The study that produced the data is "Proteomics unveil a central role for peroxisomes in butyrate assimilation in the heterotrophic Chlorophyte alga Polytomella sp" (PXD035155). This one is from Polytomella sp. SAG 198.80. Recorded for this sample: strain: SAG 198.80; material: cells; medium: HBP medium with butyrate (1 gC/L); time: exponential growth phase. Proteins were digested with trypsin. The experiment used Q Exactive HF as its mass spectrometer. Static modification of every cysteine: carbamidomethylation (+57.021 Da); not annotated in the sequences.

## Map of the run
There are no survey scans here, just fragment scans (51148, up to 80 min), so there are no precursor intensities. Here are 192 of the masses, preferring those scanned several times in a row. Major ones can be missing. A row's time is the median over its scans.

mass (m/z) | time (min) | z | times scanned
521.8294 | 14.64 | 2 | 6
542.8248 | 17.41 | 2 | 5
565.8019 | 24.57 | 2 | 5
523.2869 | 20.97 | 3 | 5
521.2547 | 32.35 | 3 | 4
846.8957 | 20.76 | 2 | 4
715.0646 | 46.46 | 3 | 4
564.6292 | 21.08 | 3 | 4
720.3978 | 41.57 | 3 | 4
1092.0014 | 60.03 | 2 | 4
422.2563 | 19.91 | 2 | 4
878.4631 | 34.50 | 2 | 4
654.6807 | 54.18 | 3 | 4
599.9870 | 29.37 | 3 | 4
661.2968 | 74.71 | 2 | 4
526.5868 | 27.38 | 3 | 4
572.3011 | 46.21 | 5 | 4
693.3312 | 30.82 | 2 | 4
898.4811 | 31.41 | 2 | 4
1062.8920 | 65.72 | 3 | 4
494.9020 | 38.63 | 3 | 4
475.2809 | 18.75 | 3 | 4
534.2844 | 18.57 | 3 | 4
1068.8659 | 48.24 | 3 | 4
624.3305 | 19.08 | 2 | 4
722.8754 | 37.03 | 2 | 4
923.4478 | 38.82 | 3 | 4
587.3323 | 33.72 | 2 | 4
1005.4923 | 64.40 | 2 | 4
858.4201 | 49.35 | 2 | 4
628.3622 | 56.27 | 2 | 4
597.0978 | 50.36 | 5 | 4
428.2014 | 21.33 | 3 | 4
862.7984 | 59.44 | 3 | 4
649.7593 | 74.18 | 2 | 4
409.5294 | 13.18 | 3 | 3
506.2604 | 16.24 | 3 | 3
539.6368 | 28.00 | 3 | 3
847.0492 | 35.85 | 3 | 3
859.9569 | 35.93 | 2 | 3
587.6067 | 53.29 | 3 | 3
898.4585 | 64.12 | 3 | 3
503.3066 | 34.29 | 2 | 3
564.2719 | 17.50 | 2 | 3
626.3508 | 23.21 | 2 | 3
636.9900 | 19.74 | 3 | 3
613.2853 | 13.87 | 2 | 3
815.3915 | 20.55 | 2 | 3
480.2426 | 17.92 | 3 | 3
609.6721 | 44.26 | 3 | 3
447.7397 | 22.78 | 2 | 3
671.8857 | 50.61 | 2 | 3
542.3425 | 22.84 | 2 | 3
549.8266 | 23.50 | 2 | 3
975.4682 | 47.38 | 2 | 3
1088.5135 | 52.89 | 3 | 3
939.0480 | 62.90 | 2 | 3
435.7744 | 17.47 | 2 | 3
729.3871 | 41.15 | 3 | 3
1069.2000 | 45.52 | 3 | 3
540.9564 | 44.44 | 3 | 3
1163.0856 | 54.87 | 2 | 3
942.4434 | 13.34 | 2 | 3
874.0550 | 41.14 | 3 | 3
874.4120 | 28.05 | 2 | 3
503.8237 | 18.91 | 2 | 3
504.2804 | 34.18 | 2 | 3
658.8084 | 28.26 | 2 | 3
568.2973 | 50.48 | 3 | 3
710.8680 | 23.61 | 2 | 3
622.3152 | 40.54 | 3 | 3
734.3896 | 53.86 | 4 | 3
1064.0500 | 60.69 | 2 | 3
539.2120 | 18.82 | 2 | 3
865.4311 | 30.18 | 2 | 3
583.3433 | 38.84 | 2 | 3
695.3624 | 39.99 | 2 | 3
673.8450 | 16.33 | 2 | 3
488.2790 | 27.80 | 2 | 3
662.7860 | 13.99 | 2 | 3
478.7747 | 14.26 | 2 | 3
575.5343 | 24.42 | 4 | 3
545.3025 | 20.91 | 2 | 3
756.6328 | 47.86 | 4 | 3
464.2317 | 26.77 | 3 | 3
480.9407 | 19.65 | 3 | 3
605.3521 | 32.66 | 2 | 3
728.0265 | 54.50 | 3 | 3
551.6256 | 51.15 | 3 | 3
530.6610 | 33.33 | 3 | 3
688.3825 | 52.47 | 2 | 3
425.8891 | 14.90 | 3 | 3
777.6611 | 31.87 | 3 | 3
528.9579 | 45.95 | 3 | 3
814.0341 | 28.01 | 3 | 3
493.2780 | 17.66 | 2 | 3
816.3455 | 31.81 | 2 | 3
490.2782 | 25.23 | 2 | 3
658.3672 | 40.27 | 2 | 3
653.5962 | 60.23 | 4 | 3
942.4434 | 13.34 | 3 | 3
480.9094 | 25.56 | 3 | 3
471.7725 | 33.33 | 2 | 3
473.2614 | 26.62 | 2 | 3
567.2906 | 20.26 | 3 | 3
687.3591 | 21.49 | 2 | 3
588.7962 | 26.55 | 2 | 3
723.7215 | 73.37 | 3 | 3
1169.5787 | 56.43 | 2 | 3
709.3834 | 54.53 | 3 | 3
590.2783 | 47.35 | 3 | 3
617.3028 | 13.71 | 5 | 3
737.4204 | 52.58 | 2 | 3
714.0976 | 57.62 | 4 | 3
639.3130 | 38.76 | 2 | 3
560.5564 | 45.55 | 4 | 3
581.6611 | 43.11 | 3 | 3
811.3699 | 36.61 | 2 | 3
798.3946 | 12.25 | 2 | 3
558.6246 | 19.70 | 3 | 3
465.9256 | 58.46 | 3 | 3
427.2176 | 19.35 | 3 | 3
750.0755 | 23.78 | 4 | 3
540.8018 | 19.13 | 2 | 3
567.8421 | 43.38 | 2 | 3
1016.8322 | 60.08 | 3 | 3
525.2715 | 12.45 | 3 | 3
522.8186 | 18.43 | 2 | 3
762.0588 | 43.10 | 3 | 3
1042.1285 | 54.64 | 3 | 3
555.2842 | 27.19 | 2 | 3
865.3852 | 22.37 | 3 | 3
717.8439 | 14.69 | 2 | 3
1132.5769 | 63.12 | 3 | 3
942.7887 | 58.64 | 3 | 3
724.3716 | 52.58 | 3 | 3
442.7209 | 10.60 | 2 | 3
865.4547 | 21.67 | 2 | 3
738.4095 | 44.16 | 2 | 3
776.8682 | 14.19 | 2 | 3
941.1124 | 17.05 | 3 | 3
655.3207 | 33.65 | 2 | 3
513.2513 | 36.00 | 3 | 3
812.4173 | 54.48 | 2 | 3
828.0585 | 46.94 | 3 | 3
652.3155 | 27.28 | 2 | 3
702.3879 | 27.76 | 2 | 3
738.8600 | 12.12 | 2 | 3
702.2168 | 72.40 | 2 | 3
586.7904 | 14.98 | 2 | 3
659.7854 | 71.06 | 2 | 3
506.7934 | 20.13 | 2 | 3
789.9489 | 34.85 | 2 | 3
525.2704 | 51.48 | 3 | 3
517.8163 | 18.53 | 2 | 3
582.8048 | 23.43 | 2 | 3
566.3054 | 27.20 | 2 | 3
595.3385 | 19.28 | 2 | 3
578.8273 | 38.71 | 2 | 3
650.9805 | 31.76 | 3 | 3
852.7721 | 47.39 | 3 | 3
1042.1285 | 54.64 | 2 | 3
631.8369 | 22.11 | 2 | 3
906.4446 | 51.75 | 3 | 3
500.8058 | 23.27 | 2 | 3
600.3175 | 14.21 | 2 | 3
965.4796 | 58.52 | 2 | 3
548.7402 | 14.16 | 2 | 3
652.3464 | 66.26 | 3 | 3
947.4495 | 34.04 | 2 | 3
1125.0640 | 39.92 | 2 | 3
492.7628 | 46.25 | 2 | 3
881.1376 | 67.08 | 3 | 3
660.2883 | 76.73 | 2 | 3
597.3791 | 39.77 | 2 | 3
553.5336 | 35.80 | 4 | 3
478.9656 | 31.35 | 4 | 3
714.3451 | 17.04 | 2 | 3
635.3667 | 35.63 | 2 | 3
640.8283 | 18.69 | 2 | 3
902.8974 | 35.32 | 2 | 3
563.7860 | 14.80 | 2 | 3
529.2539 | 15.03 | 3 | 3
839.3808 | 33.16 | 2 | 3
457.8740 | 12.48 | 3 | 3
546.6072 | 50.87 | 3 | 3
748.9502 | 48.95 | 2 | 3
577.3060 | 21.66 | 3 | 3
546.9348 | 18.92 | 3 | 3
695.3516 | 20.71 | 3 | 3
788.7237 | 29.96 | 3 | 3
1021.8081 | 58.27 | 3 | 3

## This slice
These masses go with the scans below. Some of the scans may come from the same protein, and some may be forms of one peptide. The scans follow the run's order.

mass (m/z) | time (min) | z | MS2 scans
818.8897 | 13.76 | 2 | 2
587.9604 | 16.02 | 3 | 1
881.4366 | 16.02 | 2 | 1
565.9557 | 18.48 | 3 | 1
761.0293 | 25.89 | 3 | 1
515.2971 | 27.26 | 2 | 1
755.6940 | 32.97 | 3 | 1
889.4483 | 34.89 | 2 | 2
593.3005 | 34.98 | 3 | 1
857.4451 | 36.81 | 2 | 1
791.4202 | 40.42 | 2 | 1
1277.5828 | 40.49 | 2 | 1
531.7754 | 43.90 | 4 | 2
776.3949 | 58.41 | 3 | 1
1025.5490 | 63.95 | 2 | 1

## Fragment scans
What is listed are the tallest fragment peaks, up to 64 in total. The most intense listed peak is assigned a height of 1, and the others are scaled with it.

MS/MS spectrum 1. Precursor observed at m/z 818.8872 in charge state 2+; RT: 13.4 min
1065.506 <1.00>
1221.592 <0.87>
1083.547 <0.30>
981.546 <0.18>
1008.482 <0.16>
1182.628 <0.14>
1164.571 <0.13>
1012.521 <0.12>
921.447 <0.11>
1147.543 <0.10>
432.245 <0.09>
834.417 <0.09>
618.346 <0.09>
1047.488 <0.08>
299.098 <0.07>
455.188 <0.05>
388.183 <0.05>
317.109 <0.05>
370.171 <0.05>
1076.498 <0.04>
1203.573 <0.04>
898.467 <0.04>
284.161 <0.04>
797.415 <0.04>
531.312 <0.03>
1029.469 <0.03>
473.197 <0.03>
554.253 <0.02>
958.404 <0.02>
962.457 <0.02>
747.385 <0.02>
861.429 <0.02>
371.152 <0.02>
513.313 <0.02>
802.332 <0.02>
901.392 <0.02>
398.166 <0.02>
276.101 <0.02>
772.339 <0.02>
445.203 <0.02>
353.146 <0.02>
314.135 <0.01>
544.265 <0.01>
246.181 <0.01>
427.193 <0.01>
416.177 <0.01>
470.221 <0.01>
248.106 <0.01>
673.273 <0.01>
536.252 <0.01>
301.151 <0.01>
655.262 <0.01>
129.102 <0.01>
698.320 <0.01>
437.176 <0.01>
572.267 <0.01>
Peak labels: 246.18 y2 +VK; 432.25 y4 +GE; 531.31 y5 +V; 618.35 y6 +S; 747.39 y7 +E; 834.42 y8 +S; 921.45 y9 +S; 1008.48 y10 +S; 1065.51 y11 +G; 1164.57 y12 +V; 1221.59 y13 +G; 317.11 b4; 416.18 b5 +V; 473.20 b6 +G; 572.27 b7 +V; 129.10 y1-H2O; 1047.49 y11-H2O; 1147.54 y12-NH3; 1203.57 y13-H2O; 299.10 b4-H2O; 398.17 b5-H2O; 455.19 b6-H2O; 554.25 b7-H2O; 388.18 a5; 445.20 a6; 301.15 int(GSGV)
Peptide matches:
- DGSGVGVGSSSESVGEVK [99%]
From: Cytosol aminopeptidase domain-containing protein (PPAR00522_LOCUS12525, A0A7S0V3D5, Polytomella parva)

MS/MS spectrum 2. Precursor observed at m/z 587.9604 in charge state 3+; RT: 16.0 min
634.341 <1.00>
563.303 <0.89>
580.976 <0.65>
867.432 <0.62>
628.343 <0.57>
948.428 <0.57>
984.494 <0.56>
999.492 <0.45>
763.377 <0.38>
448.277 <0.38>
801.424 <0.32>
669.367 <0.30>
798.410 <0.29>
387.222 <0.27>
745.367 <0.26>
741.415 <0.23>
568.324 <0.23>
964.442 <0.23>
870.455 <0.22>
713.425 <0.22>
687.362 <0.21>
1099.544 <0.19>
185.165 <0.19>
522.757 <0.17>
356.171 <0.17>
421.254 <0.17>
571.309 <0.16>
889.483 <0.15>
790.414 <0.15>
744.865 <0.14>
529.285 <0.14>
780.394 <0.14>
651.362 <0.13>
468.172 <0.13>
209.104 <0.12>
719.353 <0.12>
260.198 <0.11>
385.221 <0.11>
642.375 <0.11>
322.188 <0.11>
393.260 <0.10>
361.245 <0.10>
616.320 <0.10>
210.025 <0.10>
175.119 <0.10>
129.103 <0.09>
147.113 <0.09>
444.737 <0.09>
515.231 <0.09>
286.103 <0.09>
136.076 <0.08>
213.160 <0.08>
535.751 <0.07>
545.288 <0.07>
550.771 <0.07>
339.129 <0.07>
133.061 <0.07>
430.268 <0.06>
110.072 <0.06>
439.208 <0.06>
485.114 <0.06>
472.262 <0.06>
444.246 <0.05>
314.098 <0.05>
Peak labels: 147.11 y1 +K; 260.20 y2 +L; 361.25 y3 +T; 448.28 y4 +S; 563.30 y5 +D; 634.34 y6 +A; 763.38 y7 +E; 439.21 y8²⁺ +N; 964.44 y9 +S; 213.16 b2 +VL; 421.25 b4 +AH; 568.32 b5 +F; 669.37 b6 +T; 798.41 b7 +E; 999.49 b9 +SN; 129.10 y1-H2O; 430.27 y4-H2O; 545.29 y5-H2O; 616.32 y6-H2O; 745.37 y7-H2O; 651.36 b6-H2O; 780.39 b7-H2O; 867.43 b8-H2O; 185.17 a2; 393.26 a4; 209.10 int(AH); 322.19 int(LAH); 356.17 int(AHF); 110.07 immonium H
Peptide matches:
- VLAHFTESNEADSTLK [99%]
From: Cytosol aminopeptidase domain-containing protein (PPAR00522_LOCUS12525, A0A7S0V3D5, Polytomella parva)

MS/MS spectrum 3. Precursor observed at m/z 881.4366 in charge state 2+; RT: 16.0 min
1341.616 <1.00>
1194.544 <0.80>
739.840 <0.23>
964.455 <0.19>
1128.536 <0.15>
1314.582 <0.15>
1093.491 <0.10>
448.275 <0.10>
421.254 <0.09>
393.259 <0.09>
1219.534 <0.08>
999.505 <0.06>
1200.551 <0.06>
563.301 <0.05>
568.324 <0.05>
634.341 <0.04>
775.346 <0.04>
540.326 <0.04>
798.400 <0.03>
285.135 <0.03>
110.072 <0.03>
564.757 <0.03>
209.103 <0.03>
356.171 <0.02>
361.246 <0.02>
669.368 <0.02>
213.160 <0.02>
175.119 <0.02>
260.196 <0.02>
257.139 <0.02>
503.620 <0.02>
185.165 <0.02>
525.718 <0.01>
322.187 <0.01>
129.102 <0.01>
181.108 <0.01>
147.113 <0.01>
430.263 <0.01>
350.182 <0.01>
The same neutral mass as scan 2, in a different charge state and at about the same time. Recurring here: that scan's b9, y1, y2, y3, y4, y5, y6 and y9.
Peak labels: 147.11 y1 +K; 260.20 y2 +L; 361.25 y3 +T; 448.28 y4 +S; 563.30 y5 +D; 634.34 y6 +A; 964.46 y9 +SNE; 1093.49 y10 +E; 1194.54 y11 +T; 1341.62 y12 +F; 739.84 y13²⁺ +H; 775.35 y14²⁺ +A; 213.16 b2 +VL; 421.25 b4 +AH; 568.32 b5 +F; 669.37 b6 +T; 798.40 b7 +E; 999.51 b9 +SN; 1128.54 b10 +E; 1314.58 b12 +AD; 129.10 y1-H2O; 430.26 y4-H2O; 185.17 a2; 393.26 a4; 540.33 a5; 181.11 int(AH-CO); 209.10 int(AH); 257.14 int(HF-CO); 285.14 int(HF); 322.19 int(LAH); 356.17 int(AHF); 110.07 immonium H
Peptide matches:
- VLAHFTESNEADSTLK [99%]
From: Cytosol aminopeptidase domain-containing protein (PPAR00522_LOCUS12525, A0A7S0V3D5, Polytomella parva)

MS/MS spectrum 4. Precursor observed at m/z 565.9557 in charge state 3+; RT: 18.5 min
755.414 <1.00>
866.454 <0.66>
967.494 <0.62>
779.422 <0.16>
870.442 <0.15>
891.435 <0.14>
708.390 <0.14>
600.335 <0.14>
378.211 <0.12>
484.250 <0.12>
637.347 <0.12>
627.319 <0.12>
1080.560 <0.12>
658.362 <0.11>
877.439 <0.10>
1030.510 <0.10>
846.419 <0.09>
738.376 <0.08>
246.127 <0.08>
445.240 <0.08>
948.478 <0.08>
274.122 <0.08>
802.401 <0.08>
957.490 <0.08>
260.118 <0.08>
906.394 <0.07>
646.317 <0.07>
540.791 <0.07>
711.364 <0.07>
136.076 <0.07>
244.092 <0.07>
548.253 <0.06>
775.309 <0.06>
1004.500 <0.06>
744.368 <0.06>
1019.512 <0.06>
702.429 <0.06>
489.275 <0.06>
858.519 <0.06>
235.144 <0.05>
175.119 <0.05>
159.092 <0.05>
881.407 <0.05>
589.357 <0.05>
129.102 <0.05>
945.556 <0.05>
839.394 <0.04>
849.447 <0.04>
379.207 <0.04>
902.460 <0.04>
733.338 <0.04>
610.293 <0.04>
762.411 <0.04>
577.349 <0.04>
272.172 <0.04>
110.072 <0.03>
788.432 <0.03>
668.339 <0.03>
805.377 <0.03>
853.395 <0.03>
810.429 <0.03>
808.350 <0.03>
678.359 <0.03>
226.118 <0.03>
Peak labels: 658.36 y6; 755.41 y7 +P; 378.21 y7²⁺; 870.44 y8 +D; 967.49 y9 +P; 484.25 y9²⁺; 540.79 y10²⁺ +L; 244.09 b3 +GGE; 129.10 y1-H2O; 668.34 y12-H2O²⁺; 610.29 int(PDPSGR)
Peptide matches:
- GGEVCILPDPSGRPNK [90%]
From: Cytosol aminopeptidase domain-containing protein (PPAR00522_LOCUS12525, A0A7S0V3D5, Polytomella parva)

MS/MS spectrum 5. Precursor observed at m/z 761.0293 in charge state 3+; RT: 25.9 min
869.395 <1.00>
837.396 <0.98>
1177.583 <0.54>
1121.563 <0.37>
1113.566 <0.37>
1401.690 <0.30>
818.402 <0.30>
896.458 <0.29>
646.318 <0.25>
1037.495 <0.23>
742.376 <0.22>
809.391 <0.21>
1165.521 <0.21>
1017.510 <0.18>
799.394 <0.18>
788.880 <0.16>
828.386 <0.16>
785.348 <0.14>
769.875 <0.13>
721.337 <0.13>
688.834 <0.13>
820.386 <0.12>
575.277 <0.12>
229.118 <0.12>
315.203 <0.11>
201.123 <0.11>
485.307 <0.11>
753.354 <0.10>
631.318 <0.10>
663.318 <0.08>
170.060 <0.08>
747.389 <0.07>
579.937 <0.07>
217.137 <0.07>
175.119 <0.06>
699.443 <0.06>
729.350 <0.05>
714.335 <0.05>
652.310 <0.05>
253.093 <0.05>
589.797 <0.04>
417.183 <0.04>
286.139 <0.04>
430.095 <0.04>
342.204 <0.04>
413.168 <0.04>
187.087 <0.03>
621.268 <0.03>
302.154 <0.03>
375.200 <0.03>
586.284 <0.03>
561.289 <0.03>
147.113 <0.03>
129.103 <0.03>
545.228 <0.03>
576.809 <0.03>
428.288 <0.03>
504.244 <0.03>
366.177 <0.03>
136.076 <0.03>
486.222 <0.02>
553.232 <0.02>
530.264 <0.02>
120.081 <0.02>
Peak labels: 175.12 y1 +R; 375.20 y3 +AE; 504.24 y4 +E; 575.28 y5 +A; 646.32 y6 +A; 896.46 y8 +HL; 1121.56 y10 +PQ; 561.29 y10²⁺; 589.80 y11²⁺ +G; 663.32 y12²⁺ +M[+15.9949]; 785.35 y14²⁺ +ED; 869.40 y16²⁺ +PA; 229.12 b2 +DL; 342.20 b3 +I; 818.40 b15²⁺; 742.38 y7-NH3; 631.32 y12-CH4SO²⁺; 753.35 y14-CH4SO²⁺; 837.40 y16-CH4SO²⁺; 809.39 b15-H2O²⁺; 201.12 a2; 413.17 int(PAED)
Peptide matches:
- DLITTPAEDM[+15.9949]GPQHLAAEAER [99%]
From: Cytosol aminopeptidase domain-containing protein (PPAR00522_LOCUS12525, A0A7S0V3D5, Polytomella parva)

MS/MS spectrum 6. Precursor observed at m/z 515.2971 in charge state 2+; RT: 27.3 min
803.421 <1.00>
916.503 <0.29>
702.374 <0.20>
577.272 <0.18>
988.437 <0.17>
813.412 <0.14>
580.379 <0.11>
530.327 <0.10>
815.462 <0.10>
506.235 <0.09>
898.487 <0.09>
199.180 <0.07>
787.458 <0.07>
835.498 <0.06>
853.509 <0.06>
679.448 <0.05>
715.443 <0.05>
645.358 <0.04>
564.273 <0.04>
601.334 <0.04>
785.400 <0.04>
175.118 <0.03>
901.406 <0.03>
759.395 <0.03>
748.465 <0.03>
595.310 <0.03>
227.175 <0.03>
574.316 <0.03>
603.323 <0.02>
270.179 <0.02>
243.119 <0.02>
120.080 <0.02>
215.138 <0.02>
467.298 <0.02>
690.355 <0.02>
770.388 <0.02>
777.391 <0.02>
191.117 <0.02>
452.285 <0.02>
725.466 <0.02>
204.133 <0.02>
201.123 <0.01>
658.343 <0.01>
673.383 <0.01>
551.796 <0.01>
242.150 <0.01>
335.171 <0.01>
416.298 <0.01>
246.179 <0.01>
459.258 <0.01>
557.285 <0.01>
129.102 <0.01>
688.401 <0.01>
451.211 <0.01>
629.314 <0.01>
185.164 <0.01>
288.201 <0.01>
Peak labels: 175.12 y1 +R; 288.20 y2 +L; 530.33 y4 +EL; 645.36 y5 +D; 702.37 y6 +G; 803.42 y7 +T; 916.50 y8 +L; 227.18 b2 +IL; 629.31 b6; 898.49 y8-H2O; 199.18 a2; 215.14 int(LT)
Peptide matches:
- ILTGDELLR [90%]
From: Cytosol aminopeptidase domain-containing protein (PPAR00522_LOCUS12525, A0A7S0V3D5, Polytomella parva)

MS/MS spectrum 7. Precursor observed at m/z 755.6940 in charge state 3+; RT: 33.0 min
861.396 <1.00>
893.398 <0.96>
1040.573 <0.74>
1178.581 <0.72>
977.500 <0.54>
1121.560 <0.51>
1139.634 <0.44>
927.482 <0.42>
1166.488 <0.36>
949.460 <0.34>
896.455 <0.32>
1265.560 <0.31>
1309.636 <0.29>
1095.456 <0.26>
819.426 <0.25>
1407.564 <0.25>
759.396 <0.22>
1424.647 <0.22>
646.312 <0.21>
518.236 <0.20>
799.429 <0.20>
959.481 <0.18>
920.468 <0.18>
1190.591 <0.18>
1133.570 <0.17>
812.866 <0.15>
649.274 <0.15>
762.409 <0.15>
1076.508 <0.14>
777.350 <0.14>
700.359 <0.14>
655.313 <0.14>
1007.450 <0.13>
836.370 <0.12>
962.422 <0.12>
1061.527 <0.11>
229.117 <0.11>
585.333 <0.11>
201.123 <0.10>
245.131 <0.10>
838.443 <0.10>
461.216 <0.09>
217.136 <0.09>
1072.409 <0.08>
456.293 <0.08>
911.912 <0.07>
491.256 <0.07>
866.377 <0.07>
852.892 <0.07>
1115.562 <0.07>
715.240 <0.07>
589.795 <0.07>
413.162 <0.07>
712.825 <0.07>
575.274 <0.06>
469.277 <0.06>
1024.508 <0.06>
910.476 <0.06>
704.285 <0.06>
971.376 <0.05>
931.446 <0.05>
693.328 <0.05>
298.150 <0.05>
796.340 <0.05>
Compared with scan 5, this peptide measures about 16.01 Da lighter. The peaks in common include that scan's b2, y5, y6, y8, y10 and y11²⁺. Shifted by that mass, divided by the ion's charge: scan 5's y12²⁺ to 655.31, y14²⁺ to 777.35, y16²⁺ to 861.40.
Peak labels: 575.27 y5; 646.31 y6 +A; 759.40 y7 +L; 896.46 y8 +H; 1024.51 y9 +Q; 1121.56 y10 +P; 1178.58 y11 +G; 589.80 y11²⁺; 1309.64 y12 +M; 655.31 y12²⁺; 1424.65 y13 +D; 712.83 y13²⁺; 777.35 y14²⁺ +E; 812.87 y15²⁺ +A; 861.40 y16²⁺ +P; 911.91 y17²⁺ +T; 229.12 b2 +DL; 852.89 y16-NH3²⁺; 201.12 a2; 413.16 int(PAED)
Peptide matches:
- DLITTPAEDMGPQHLAAEAER [99%]
From: Cytosol aminopeptidase domain-containing protein (PPAR00522_LOCUS12525, A0A7S0V3D5, Polytomella parva)
Probably co-isolated: GTDGKVDYLIAGVGTGGTITGTGR, charge 3, m/z 756.06; its peaks: 491.26 y5; 762.41 y8; 819.43 y9; 836.37 b8; 920.47 y10; 949.46 b9; 977.50 y11; 1133.57 b11; 1190.59 b12

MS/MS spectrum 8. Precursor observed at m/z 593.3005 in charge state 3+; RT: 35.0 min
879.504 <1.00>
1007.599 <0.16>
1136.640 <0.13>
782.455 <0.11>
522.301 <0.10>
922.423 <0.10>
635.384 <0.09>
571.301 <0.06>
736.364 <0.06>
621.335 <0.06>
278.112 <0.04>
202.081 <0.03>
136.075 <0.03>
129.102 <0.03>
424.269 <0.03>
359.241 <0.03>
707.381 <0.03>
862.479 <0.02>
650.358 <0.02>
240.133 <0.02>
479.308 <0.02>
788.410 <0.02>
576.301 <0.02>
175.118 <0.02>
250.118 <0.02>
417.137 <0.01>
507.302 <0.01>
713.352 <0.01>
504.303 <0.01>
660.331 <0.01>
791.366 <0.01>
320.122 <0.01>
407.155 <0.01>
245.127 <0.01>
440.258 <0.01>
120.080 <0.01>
Peak labels: 175.12 y1 +R; 359.24 y3 +LA; 522.30 y4 +Y; 635.38 y5 +L; 782.46 y6 +F; 879.50 y7 +P; 440.26 y7²⁺; 1007.60 y8 +K; 504.30 y8²⁺; 1136.64 y9 +E; 650.36 y10²⁺ +Y; 707.38 y11²⁺ +N; 202.08 b2 +SN; 862.48 y7-NH3; 245.13 int(PF); 250.12 int(NY-CO); 278.11 int(NY); 407.16 int(NYE); 120.08 immonium F; 136.08 immonium Y
Peptide matches:
- SNYNYEKPFLYLAR [99%]
From: GTP-binding nuclear protein (PPAR00522_LOCUS17399, A0A7S0VB02, Polytomella parva)

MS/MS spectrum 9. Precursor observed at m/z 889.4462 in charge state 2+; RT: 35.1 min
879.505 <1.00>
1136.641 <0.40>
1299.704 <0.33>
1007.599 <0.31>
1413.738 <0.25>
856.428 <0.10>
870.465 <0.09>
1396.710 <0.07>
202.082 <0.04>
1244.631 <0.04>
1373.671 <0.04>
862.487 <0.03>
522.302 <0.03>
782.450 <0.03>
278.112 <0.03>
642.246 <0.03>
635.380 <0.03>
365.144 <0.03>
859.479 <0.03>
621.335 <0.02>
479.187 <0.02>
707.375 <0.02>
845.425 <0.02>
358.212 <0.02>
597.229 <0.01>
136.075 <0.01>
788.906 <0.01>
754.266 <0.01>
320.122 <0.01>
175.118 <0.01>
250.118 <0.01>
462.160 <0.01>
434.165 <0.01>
The same neutral mass as scan 8, at another charge and at about the same time. The peaks in common include that scan's y1, y4, y5, y6, y7, y8, y9 and y11²⁺.
Peak labels: 175.12 y1 +R; 522.30 y4 +YLA; 635.38 y5 +L; 782.45 y6 +F; 879.51 y7 +P; 1007.60 y8 +K; 1136.64 y9 +E; 1299.70 y10 +Y; 1413.74 y11 +N; 707.38 y11²⁺; 788.91 y12²⁺ +Y; 202.08 b2 +SN; 365.14 b3 +Y; 479.19 b4 +N; 642.25 b5 +Y; 1396.71 y11-NH3; 462.16 b4-NH3; 754.27 b6-NH3; 250.12 int(NY-CO); 278.11 int(NY); 358.21 int(PFL); 136.08 immonium Y
Peptide matches:
- SNYNYEKPFLYLAR [99%]
From: GTP-binding nuclear protein (PPAR00522_LOCUS17399, A0A7S0VB02, Polytomella parva)

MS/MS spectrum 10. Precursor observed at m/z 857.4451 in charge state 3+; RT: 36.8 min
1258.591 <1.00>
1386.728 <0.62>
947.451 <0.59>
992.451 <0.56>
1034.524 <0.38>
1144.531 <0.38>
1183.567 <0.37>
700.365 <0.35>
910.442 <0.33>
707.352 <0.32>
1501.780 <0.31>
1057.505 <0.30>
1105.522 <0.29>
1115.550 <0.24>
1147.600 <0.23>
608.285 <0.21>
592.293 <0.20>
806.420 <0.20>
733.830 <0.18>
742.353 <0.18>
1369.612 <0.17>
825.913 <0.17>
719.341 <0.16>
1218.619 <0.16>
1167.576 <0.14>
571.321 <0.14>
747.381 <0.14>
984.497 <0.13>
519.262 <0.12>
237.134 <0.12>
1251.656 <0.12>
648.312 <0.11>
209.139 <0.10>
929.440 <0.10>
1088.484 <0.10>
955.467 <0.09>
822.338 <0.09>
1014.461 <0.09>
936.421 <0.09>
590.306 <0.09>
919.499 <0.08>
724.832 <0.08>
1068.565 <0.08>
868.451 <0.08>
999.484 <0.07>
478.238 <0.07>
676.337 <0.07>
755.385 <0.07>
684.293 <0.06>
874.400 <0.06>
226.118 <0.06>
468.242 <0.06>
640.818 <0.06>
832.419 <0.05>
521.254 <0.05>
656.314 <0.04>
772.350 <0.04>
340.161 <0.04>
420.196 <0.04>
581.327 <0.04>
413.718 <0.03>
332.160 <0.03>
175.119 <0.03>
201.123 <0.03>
Peak labels: 521.25 y5; 608.29 y6 +S; 707.35 y7 +V; 806.42 y8 +V; 919.50 y9 +L; 1034.52 y10 +D; 1147.60 y11 +L; 1386.73 y14 +PAA; 1501.78 y15 +D; 237.13 b2 +HV; 519.26 b5 +PQG; 656.31 b6 +H; 755.39 b7 +V; 413.72 b8²⁺ +A; 955.47 b9 +E; 478.24 b9²⁺; 1068.57 b10 +I; 1183.57 b11 +D; 592.29 b11²⁺; 640.82 b12²⁺ +P; 676.34 b13²⁺ +A; 825.91 b16²⁺ +ALD; 201.12 y2-NH3; 1167.58 b23-H2O²⁺; 209.14 a2; 420.20 int(PQGH); 468.24 int(PAALD); 581.33 int(PAALDL)
Peptide matches:
- HVPQGHVAEIDPAALDLVVSSSEAK with an M+1 precursor [99%]
From: Cytosol aminopeptidase domain-containing protein (PPAR00522_LOCUS12525, A0A7S0V3D5, Polytomella parva)

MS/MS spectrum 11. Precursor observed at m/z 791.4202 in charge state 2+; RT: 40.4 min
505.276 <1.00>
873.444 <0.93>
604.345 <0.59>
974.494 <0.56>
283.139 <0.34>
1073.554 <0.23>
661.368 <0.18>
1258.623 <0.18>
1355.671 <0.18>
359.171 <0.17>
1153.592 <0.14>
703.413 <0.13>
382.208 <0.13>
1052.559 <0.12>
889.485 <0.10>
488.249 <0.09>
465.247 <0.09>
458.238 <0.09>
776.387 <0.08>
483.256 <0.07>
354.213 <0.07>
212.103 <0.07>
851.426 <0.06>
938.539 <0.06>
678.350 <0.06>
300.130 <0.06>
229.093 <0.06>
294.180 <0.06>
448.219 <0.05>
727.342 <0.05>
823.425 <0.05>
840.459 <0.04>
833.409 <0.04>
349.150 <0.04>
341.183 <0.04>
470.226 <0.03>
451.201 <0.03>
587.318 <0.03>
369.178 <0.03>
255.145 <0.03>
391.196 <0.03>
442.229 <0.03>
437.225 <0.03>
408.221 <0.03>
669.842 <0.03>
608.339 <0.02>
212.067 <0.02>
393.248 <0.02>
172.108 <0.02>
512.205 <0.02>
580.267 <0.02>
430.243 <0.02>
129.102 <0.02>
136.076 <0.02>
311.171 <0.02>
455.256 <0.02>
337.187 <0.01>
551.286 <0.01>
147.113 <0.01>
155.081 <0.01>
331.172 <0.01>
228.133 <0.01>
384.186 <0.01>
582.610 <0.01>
Peak labels: 147.11 y1 +K; 294.18 y2 +F; 408.22 y3 +N; 505.28 y4 +P; 604.35 y5 +V; 661.37 y6 +G; 776.39 y7 +D; 873.44 y8 +P; 437.23 y8²⁺; 974.49 y9 +T; 1073.55 y10 +V; 1258.62 y12 +GQ; 1355.67 y13 +P; 678.35 y13²⁺; 608.34 b6; 129.10 y1-H2O; 391.20 y3-NH3; 488.25 y4-NH3; 587.32 y5-NH3; 669.84 y13-NH3²⁺; 155.08 int(PG); 212.10 int(PN); 228.13 int(QV); 283.14 int(PGQ); 311.17 int(VPN); 359.17 int(PNF); 369.18 int(PDGV); 382.21 int(PGQV); 458.24 int(VPNF); 483.26 int(PGQVT); 580.27 int(PDGVPN)
Peptide matches:
- [+42.0106]-ALPGQVTPDGVPNFK [99%]
From: GTP-binding nuclear protein (PPAR00522_LOCUS17399, A0A7S0VB02, Polytomella parva)

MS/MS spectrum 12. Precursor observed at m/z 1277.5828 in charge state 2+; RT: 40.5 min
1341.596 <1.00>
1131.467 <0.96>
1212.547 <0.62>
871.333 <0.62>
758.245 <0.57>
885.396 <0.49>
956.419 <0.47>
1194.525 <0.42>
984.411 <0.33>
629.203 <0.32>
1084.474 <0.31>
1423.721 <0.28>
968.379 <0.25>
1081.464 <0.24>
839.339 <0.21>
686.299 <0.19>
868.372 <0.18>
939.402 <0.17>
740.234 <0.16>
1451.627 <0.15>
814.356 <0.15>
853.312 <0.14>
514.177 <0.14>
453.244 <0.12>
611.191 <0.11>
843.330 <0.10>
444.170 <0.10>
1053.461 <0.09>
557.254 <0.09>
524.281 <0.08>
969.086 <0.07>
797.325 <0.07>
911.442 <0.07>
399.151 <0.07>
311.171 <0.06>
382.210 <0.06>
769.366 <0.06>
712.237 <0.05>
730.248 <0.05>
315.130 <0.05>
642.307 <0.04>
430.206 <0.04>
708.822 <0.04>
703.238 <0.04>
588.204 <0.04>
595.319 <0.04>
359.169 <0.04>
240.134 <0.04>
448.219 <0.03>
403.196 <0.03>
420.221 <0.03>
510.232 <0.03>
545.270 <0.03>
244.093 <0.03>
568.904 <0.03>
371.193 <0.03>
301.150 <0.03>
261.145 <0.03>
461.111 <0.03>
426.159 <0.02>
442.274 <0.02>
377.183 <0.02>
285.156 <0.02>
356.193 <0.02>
Peak labels: 261.15 y2 +LE; 1131.47 y10; 1341.60 y12 +PL; 244.09 b2 +NE; 315.13 b3 +A; 444.17 b4 +E; 557.25 b5 +L; 686.30 b6 +E; 814.36 b7 +Q; 885.40 b8 +A; 956.42 b9 +A; 1084.47 b10 +Q; 1212.55 b11 +Q; 1451.63 y13-H2O; 426.16 b4-H2O; 797.33 b7-NH3; 868.37 b8-NH3; 939.40 b9-NH3; 1194.53 b11-H2O; 371.19 int(LEQ); 399.15 int(PADD); 461.11 int(DDDD); 514.18 int(PADDD); 629.20 int(PADDDD)
Peptide matches:
- NEAELEQAAQQPLPADDDDELLE with an M+1 precursor [99%]
From: GTP-binding nuclear protein (PPAR00522_LOCUS17399, A0A7S0VB02, Polytomella parva)

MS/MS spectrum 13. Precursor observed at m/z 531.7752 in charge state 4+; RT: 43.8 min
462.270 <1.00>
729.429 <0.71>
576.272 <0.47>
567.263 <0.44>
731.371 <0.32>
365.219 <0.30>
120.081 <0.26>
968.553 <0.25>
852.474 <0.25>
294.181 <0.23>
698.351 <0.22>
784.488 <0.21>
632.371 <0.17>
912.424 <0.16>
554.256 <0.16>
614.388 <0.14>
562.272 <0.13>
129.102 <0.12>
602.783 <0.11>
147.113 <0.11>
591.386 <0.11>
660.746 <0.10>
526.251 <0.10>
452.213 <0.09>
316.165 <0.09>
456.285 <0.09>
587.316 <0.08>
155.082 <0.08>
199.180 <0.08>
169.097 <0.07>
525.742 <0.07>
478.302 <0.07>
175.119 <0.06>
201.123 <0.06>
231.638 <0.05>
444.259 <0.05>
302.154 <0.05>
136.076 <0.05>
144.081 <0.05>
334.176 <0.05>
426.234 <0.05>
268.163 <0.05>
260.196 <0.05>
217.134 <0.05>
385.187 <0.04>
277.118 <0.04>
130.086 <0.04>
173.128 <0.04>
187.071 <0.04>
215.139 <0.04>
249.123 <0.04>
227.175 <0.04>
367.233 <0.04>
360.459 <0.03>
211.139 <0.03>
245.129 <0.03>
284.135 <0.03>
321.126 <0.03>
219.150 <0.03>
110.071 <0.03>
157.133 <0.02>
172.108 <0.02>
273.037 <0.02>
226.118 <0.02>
Peak labels: 147.11 y1 +K; 294.18 y2 +F; 365.22 y3 +A; 462.27 y4 +P; 231.64 y4²⁺; 632.37 y6 +GI; 729.43 y7 +P; 452.21 b8²⁺; 525.74 b9²⁺ +F; 576.27 b10²⁺ +T; 129.10 y1-H2O; 130.09 y1-NH3; 444.26 y4-H2O; 226.12 b2-H2O; 567.26 b10-H2O²⁺; 155.08 int(PG); 169.10 int(PA); 217.13 int(PF-CO); 245.13 int(PF); 249.12 int(FT); 268.16 int(PGI); 316.17 int(PAF); 120.08 immonium F
Peptide matches:
- KDDFKDPGFTPFPGIPAFK [99%]
From: Cytosol aminopeptidase domain-containing protein (PPAR00522_LOCUS12525, A0A7S0V3D5, Polytomella parva)

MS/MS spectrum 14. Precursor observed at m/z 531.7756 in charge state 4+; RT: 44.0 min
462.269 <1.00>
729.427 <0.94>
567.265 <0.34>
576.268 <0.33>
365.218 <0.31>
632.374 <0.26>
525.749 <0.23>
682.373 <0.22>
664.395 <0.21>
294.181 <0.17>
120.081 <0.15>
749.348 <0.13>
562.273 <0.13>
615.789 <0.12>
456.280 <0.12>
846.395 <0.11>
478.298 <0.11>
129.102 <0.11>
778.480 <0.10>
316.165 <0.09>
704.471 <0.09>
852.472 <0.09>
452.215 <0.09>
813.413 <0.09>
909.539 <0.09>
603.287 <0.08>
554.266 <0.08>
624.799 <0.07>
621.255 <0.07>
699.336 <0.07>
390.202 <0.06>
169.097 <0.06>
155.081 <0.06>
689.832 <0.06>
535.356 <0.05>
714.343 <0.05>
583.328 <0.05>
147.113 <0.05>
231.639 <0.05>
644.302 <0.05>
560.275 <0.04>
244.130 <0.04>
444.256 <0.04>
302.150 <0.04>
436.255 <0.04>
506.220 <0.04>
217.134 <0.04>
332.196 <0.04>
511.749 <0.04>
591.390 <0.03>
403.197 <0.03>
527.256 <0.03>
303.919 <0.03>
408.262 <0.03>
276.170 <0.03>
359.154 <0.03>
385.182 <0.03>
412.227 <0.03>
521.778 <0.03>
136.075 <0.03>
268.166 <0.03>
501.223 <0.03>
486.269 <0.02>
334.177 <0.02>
The same precursor as scan 13 and at about the same time. Shared peaks include scan 13's b10²⁺, y1, y2, y3, y4, y4²⁺, y6 and y7.
Peak labels: 147.11 y1 +K; 294.18 y2 +F; 365.22 y3 +A; 462.27 y4 +P; 231.64 y4²⁺; 632.37 y6 +GI; 729.43 y7 +P; 244.13 b2 +KD; 359.15 b3 +D; 506.22 b4 +F; 749.35 b6 +KD; 846.40 b7 +P; 452.22 b8²⁺ +G; 525.75 b9²⁺ +F; 576.27 b10²⁺ +T; 624.80 b11²⁺ +P; 129.10 y1-H2O; 276.17 y2-H2O; 444.26 y4-H2O; 567.27 b10-H2O²⁺; 615.79 b11-H2O²⁺; 155.08 int(PG); 169.10 int(PA); 268.17 int(PGI); 302.15 int(PGF); 316.17 int(PAF); 403.20 int(PGFT); 436.26 int(PGIPA); 120.08 immonium F
Peptide matches:
- KDDFKDPGFTPFPGIPAFK [99%]
From: Cytosol aminopeptidase domain-containing protein (PPAR00522_LOCUS12525, A0A7S0V3D5, Polytomella parva)

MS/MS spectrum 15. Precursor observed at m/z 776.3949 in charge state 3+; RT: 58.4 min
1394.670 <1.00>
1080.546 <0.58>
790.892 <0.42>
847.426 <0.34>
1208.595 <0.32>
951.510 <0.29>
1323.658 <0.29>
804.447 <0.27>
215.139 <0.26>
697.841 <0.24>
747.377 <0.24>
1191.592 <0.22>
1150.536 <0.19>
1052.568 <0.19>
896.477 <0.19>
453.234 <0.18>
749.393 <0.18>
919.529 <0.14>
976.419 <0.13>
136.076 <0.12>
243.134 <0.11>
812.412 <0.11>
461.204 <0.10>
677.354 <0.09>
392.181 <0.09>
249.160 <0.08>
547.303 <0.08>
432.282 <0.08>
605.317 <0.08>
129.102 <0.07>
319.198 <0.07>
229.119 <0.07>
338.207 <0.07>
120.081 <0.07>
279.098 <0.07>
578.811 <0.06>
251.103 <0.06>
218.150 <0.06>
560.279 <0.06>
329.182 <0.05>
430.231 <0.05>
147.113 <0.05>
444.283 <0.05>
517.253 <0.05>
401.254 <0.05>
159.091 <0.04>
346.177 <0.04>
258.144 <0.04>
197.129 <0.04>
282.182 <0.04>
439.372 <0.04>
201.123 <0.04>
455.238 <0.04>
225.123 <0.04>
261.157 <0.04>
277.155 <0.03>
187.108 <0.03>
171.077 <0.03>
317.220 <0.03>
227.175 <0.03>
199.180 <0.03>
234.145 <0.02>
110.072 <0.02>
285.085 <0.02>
Peak labels: 147.11 y1 +K; 218.15 y2 +A; 319.20 y3 +T; 432.28 y4 +L; 547.30 y5 +D; 804.45 y7 +KE; 951.51 y8 +F; 1080.55 y9 +E; 1208.60 y10 +Q; 1323.66 y11 +D; 1394.67 y12 +A; 697.84 y12²⁺; 747.38 y13²⁺ +V; 790.89 y14²⁺ +S; 847.43 y15²⁺ +L; 243.13 b2 +EL; 129.10 y1-H2O; 201.12 y2-NH3; 1191.59 y10-NH3; 225.12 b2-H2O; 338.21 b3-H2O; 453.23 b4-H2O; 215.14 a2; 187.11 int(SV); 199.18 int(LL-CO); 227.18 int(LL); 229.12 int(LD); 249.16 int(YL-CO); 251.10 int(DY-CO); 258.14 int(KE); 277.16 int(YL); 279.10 int(DY); 392.18 int(LDY); 120.08 immonium F; 136.08 immonium Y
Peptide matches:
- ELLDYLSVADQEFKEDLTAK [99%]
From: Clathrin/coatomer adaptor adaptin-like N-terminal domain-containing protein (PPAR00522_LOCUS20366, A0A7S0VI03, Polytomella parva)

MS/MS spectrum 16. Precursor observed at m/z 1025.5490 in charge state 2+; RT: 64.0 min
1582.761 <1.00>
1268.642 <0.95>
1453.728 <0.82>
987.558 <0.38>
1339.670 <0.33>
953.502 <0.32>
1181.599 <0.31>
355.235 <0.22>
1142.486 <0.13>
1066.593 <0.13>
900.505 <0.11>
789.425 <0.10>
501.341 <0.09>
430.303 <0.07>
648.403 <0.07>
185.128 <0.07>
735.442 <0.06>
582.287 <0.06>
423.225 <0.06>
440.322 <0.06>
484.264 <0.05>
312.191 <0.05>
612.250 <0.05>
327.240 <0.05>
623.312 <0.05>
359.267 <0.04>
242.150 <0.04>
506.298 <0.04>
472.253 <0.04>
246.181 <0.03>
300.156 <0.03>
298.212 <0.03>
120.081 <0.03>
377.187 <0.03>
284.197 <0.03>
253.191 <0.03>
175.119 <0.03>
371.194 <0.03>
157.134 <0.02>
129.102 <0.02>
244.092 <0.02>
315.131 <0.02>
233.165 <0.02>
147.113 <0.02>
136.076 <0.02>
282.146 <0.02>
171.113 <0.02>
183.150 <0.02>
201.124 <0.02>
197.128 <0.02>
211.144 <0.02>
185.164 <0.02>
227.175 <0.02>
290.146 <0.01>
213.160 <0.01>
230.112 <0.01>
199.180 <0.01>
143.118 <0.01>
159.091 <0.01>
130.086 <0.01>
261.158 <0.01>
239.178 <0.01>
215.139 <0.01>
Peak labels: 147.11 y1 +K; 246.18 y2 +V; 359.27 y3 +L; 430.30 y4 +A; 501.34 y5 +A; 648.40 y6 +F; 735.44 y7 +S; 953.50 y8 +W[+31.9898]; 1066.59 y9 +L; 1181.60 y10 +D; 1268.64 y11 +S; 1339.67 y12 +A; 1453.73 y13 +N; 1582.76 y14 +E; 185.13 b2 +AL; 298.21 b3 +L; 355.24 b4 +G; 129.10 y1-H2O; 130.09 y1-NH3; 157.13 a2; 327.24 a4; 143.12 int(LG-CO); 171.11 int(LG); 185.16 int(LV-CO); 199.18 int(LL-CO); 213.16 int(LV); 227.18 int(LL); 244.09 int(EN); 282.15 int(GIE-H2O); 284.20 int(LLG); 300.16 int(GIE); 315.13 int(ENA); 120.08 immonium F; 159.09 immonium W
Peptide matches:
- ALLGIENASDLW[+31.9898]SFAALVK [90%]
From: Cytosol aminopeptidase domain-containing protein (PPAR00522_LOCUS12525, A0A7S0V3D5, Polytomella parva)

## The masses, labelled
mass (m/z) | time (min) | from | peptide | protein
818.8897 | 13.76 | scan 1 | DGSGVGVGSSSESVGEVK | Cytosol aminopeptidase domain-containing protein (A0A7S0V3D5)
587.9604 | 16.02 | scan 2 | VLAHFTESNEADSTLK | Cytosol aminopeptidase domain-containing protein (A0A7S0V3D5)
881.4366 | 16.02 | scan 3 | VLAHFTESNEADSTLK | Cytosol aminopeptidase domain-containing protein (A0A7S0V3D5)
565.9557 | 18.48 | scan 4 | GGEVCILPDPSGRPNK | Cytosol aminopeptidase domain-containing protein (A0A7S0V3D5)
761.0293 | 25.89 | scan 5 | DLITTPAEDM[+15.9949]GPQHLAAEAER | Cytosol aminopeptidase domain-containing protein (A0A7S0V3D5)
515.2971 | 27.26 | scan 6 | ILTGDELLR | Cytosol aminopeptidase domain-containing protein (A0A7S0V3D5)
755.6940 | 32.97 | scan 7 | DLITTPAEDMGPQHLAAEAER | Cytosol aminopeptidase domain-containing protein (A0A7S0V3D5)
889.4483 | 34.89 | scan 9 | SNYNYEKPFLYLAR | GTP-binding nuclear protein (A0A7S0VB02)
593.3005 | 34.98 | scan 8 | SNYNYEKPFLYLAR | GTP-binding nuclear protein (A0A7S0VB02)
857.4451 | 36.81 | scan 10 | HVPQGHVAEIDPAALDLVVSSSEAK with an M+1 precursor | Cytosol aminopeptidase domain-containing protein (A0A7S0V3D5)
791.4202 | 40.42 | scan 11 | [+42.0106]-ALPGQVTPDGVPNFK | GTP-binding nuclear protein (A0A7S0VB02)
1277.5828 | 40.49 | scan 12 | NEAELEQAAQQPLPADDDDELLE with an M+1 precursor | GTP-binding nuclear protein (A0A7S0VB02)
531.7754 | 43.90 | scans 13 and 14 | KDDFKDPGFTPFPGIPAFK | Cytosol aminopeptidase domain-containing protein (A0A7S0V3D5)
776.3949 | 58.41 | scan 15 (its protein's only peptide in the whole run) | ELLDYLSVADQEFKEDLTAK | Clathrin/coatomer adaptor adaptin-like N-terminal domain-containing protein (A0A7S0VI03) (rests on one peptide)
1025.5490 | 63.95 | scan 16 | ALLGIENASDLW[+31.9898]SFAALVK | Cytosol aminopeptidase domain-containing protein (A0A7S0V3D5)

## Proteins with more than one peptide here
- Scans 1, 2, 3, 4, 5, 6, 7, 10, 13, 14 and 16: 8 peptides of Cytosol aminopeptidase domain-containing protein (PPAR00522_LOCUS12525, A0A7S0V3D5, Polytomella parva). These scans cover residues 81-96, 140-218, 294-314, 321-338 and 341-349 of its 520 residues.
- Scans 8, 9, 11 and 12: 3 peptides of GTP-binding nuclear protein (PPAR00522_LOCUS17399, A0A7S0VB02, Polytomella parva). These scans cover residues 2-16, 157-170 and 201-223 of its 223 residues.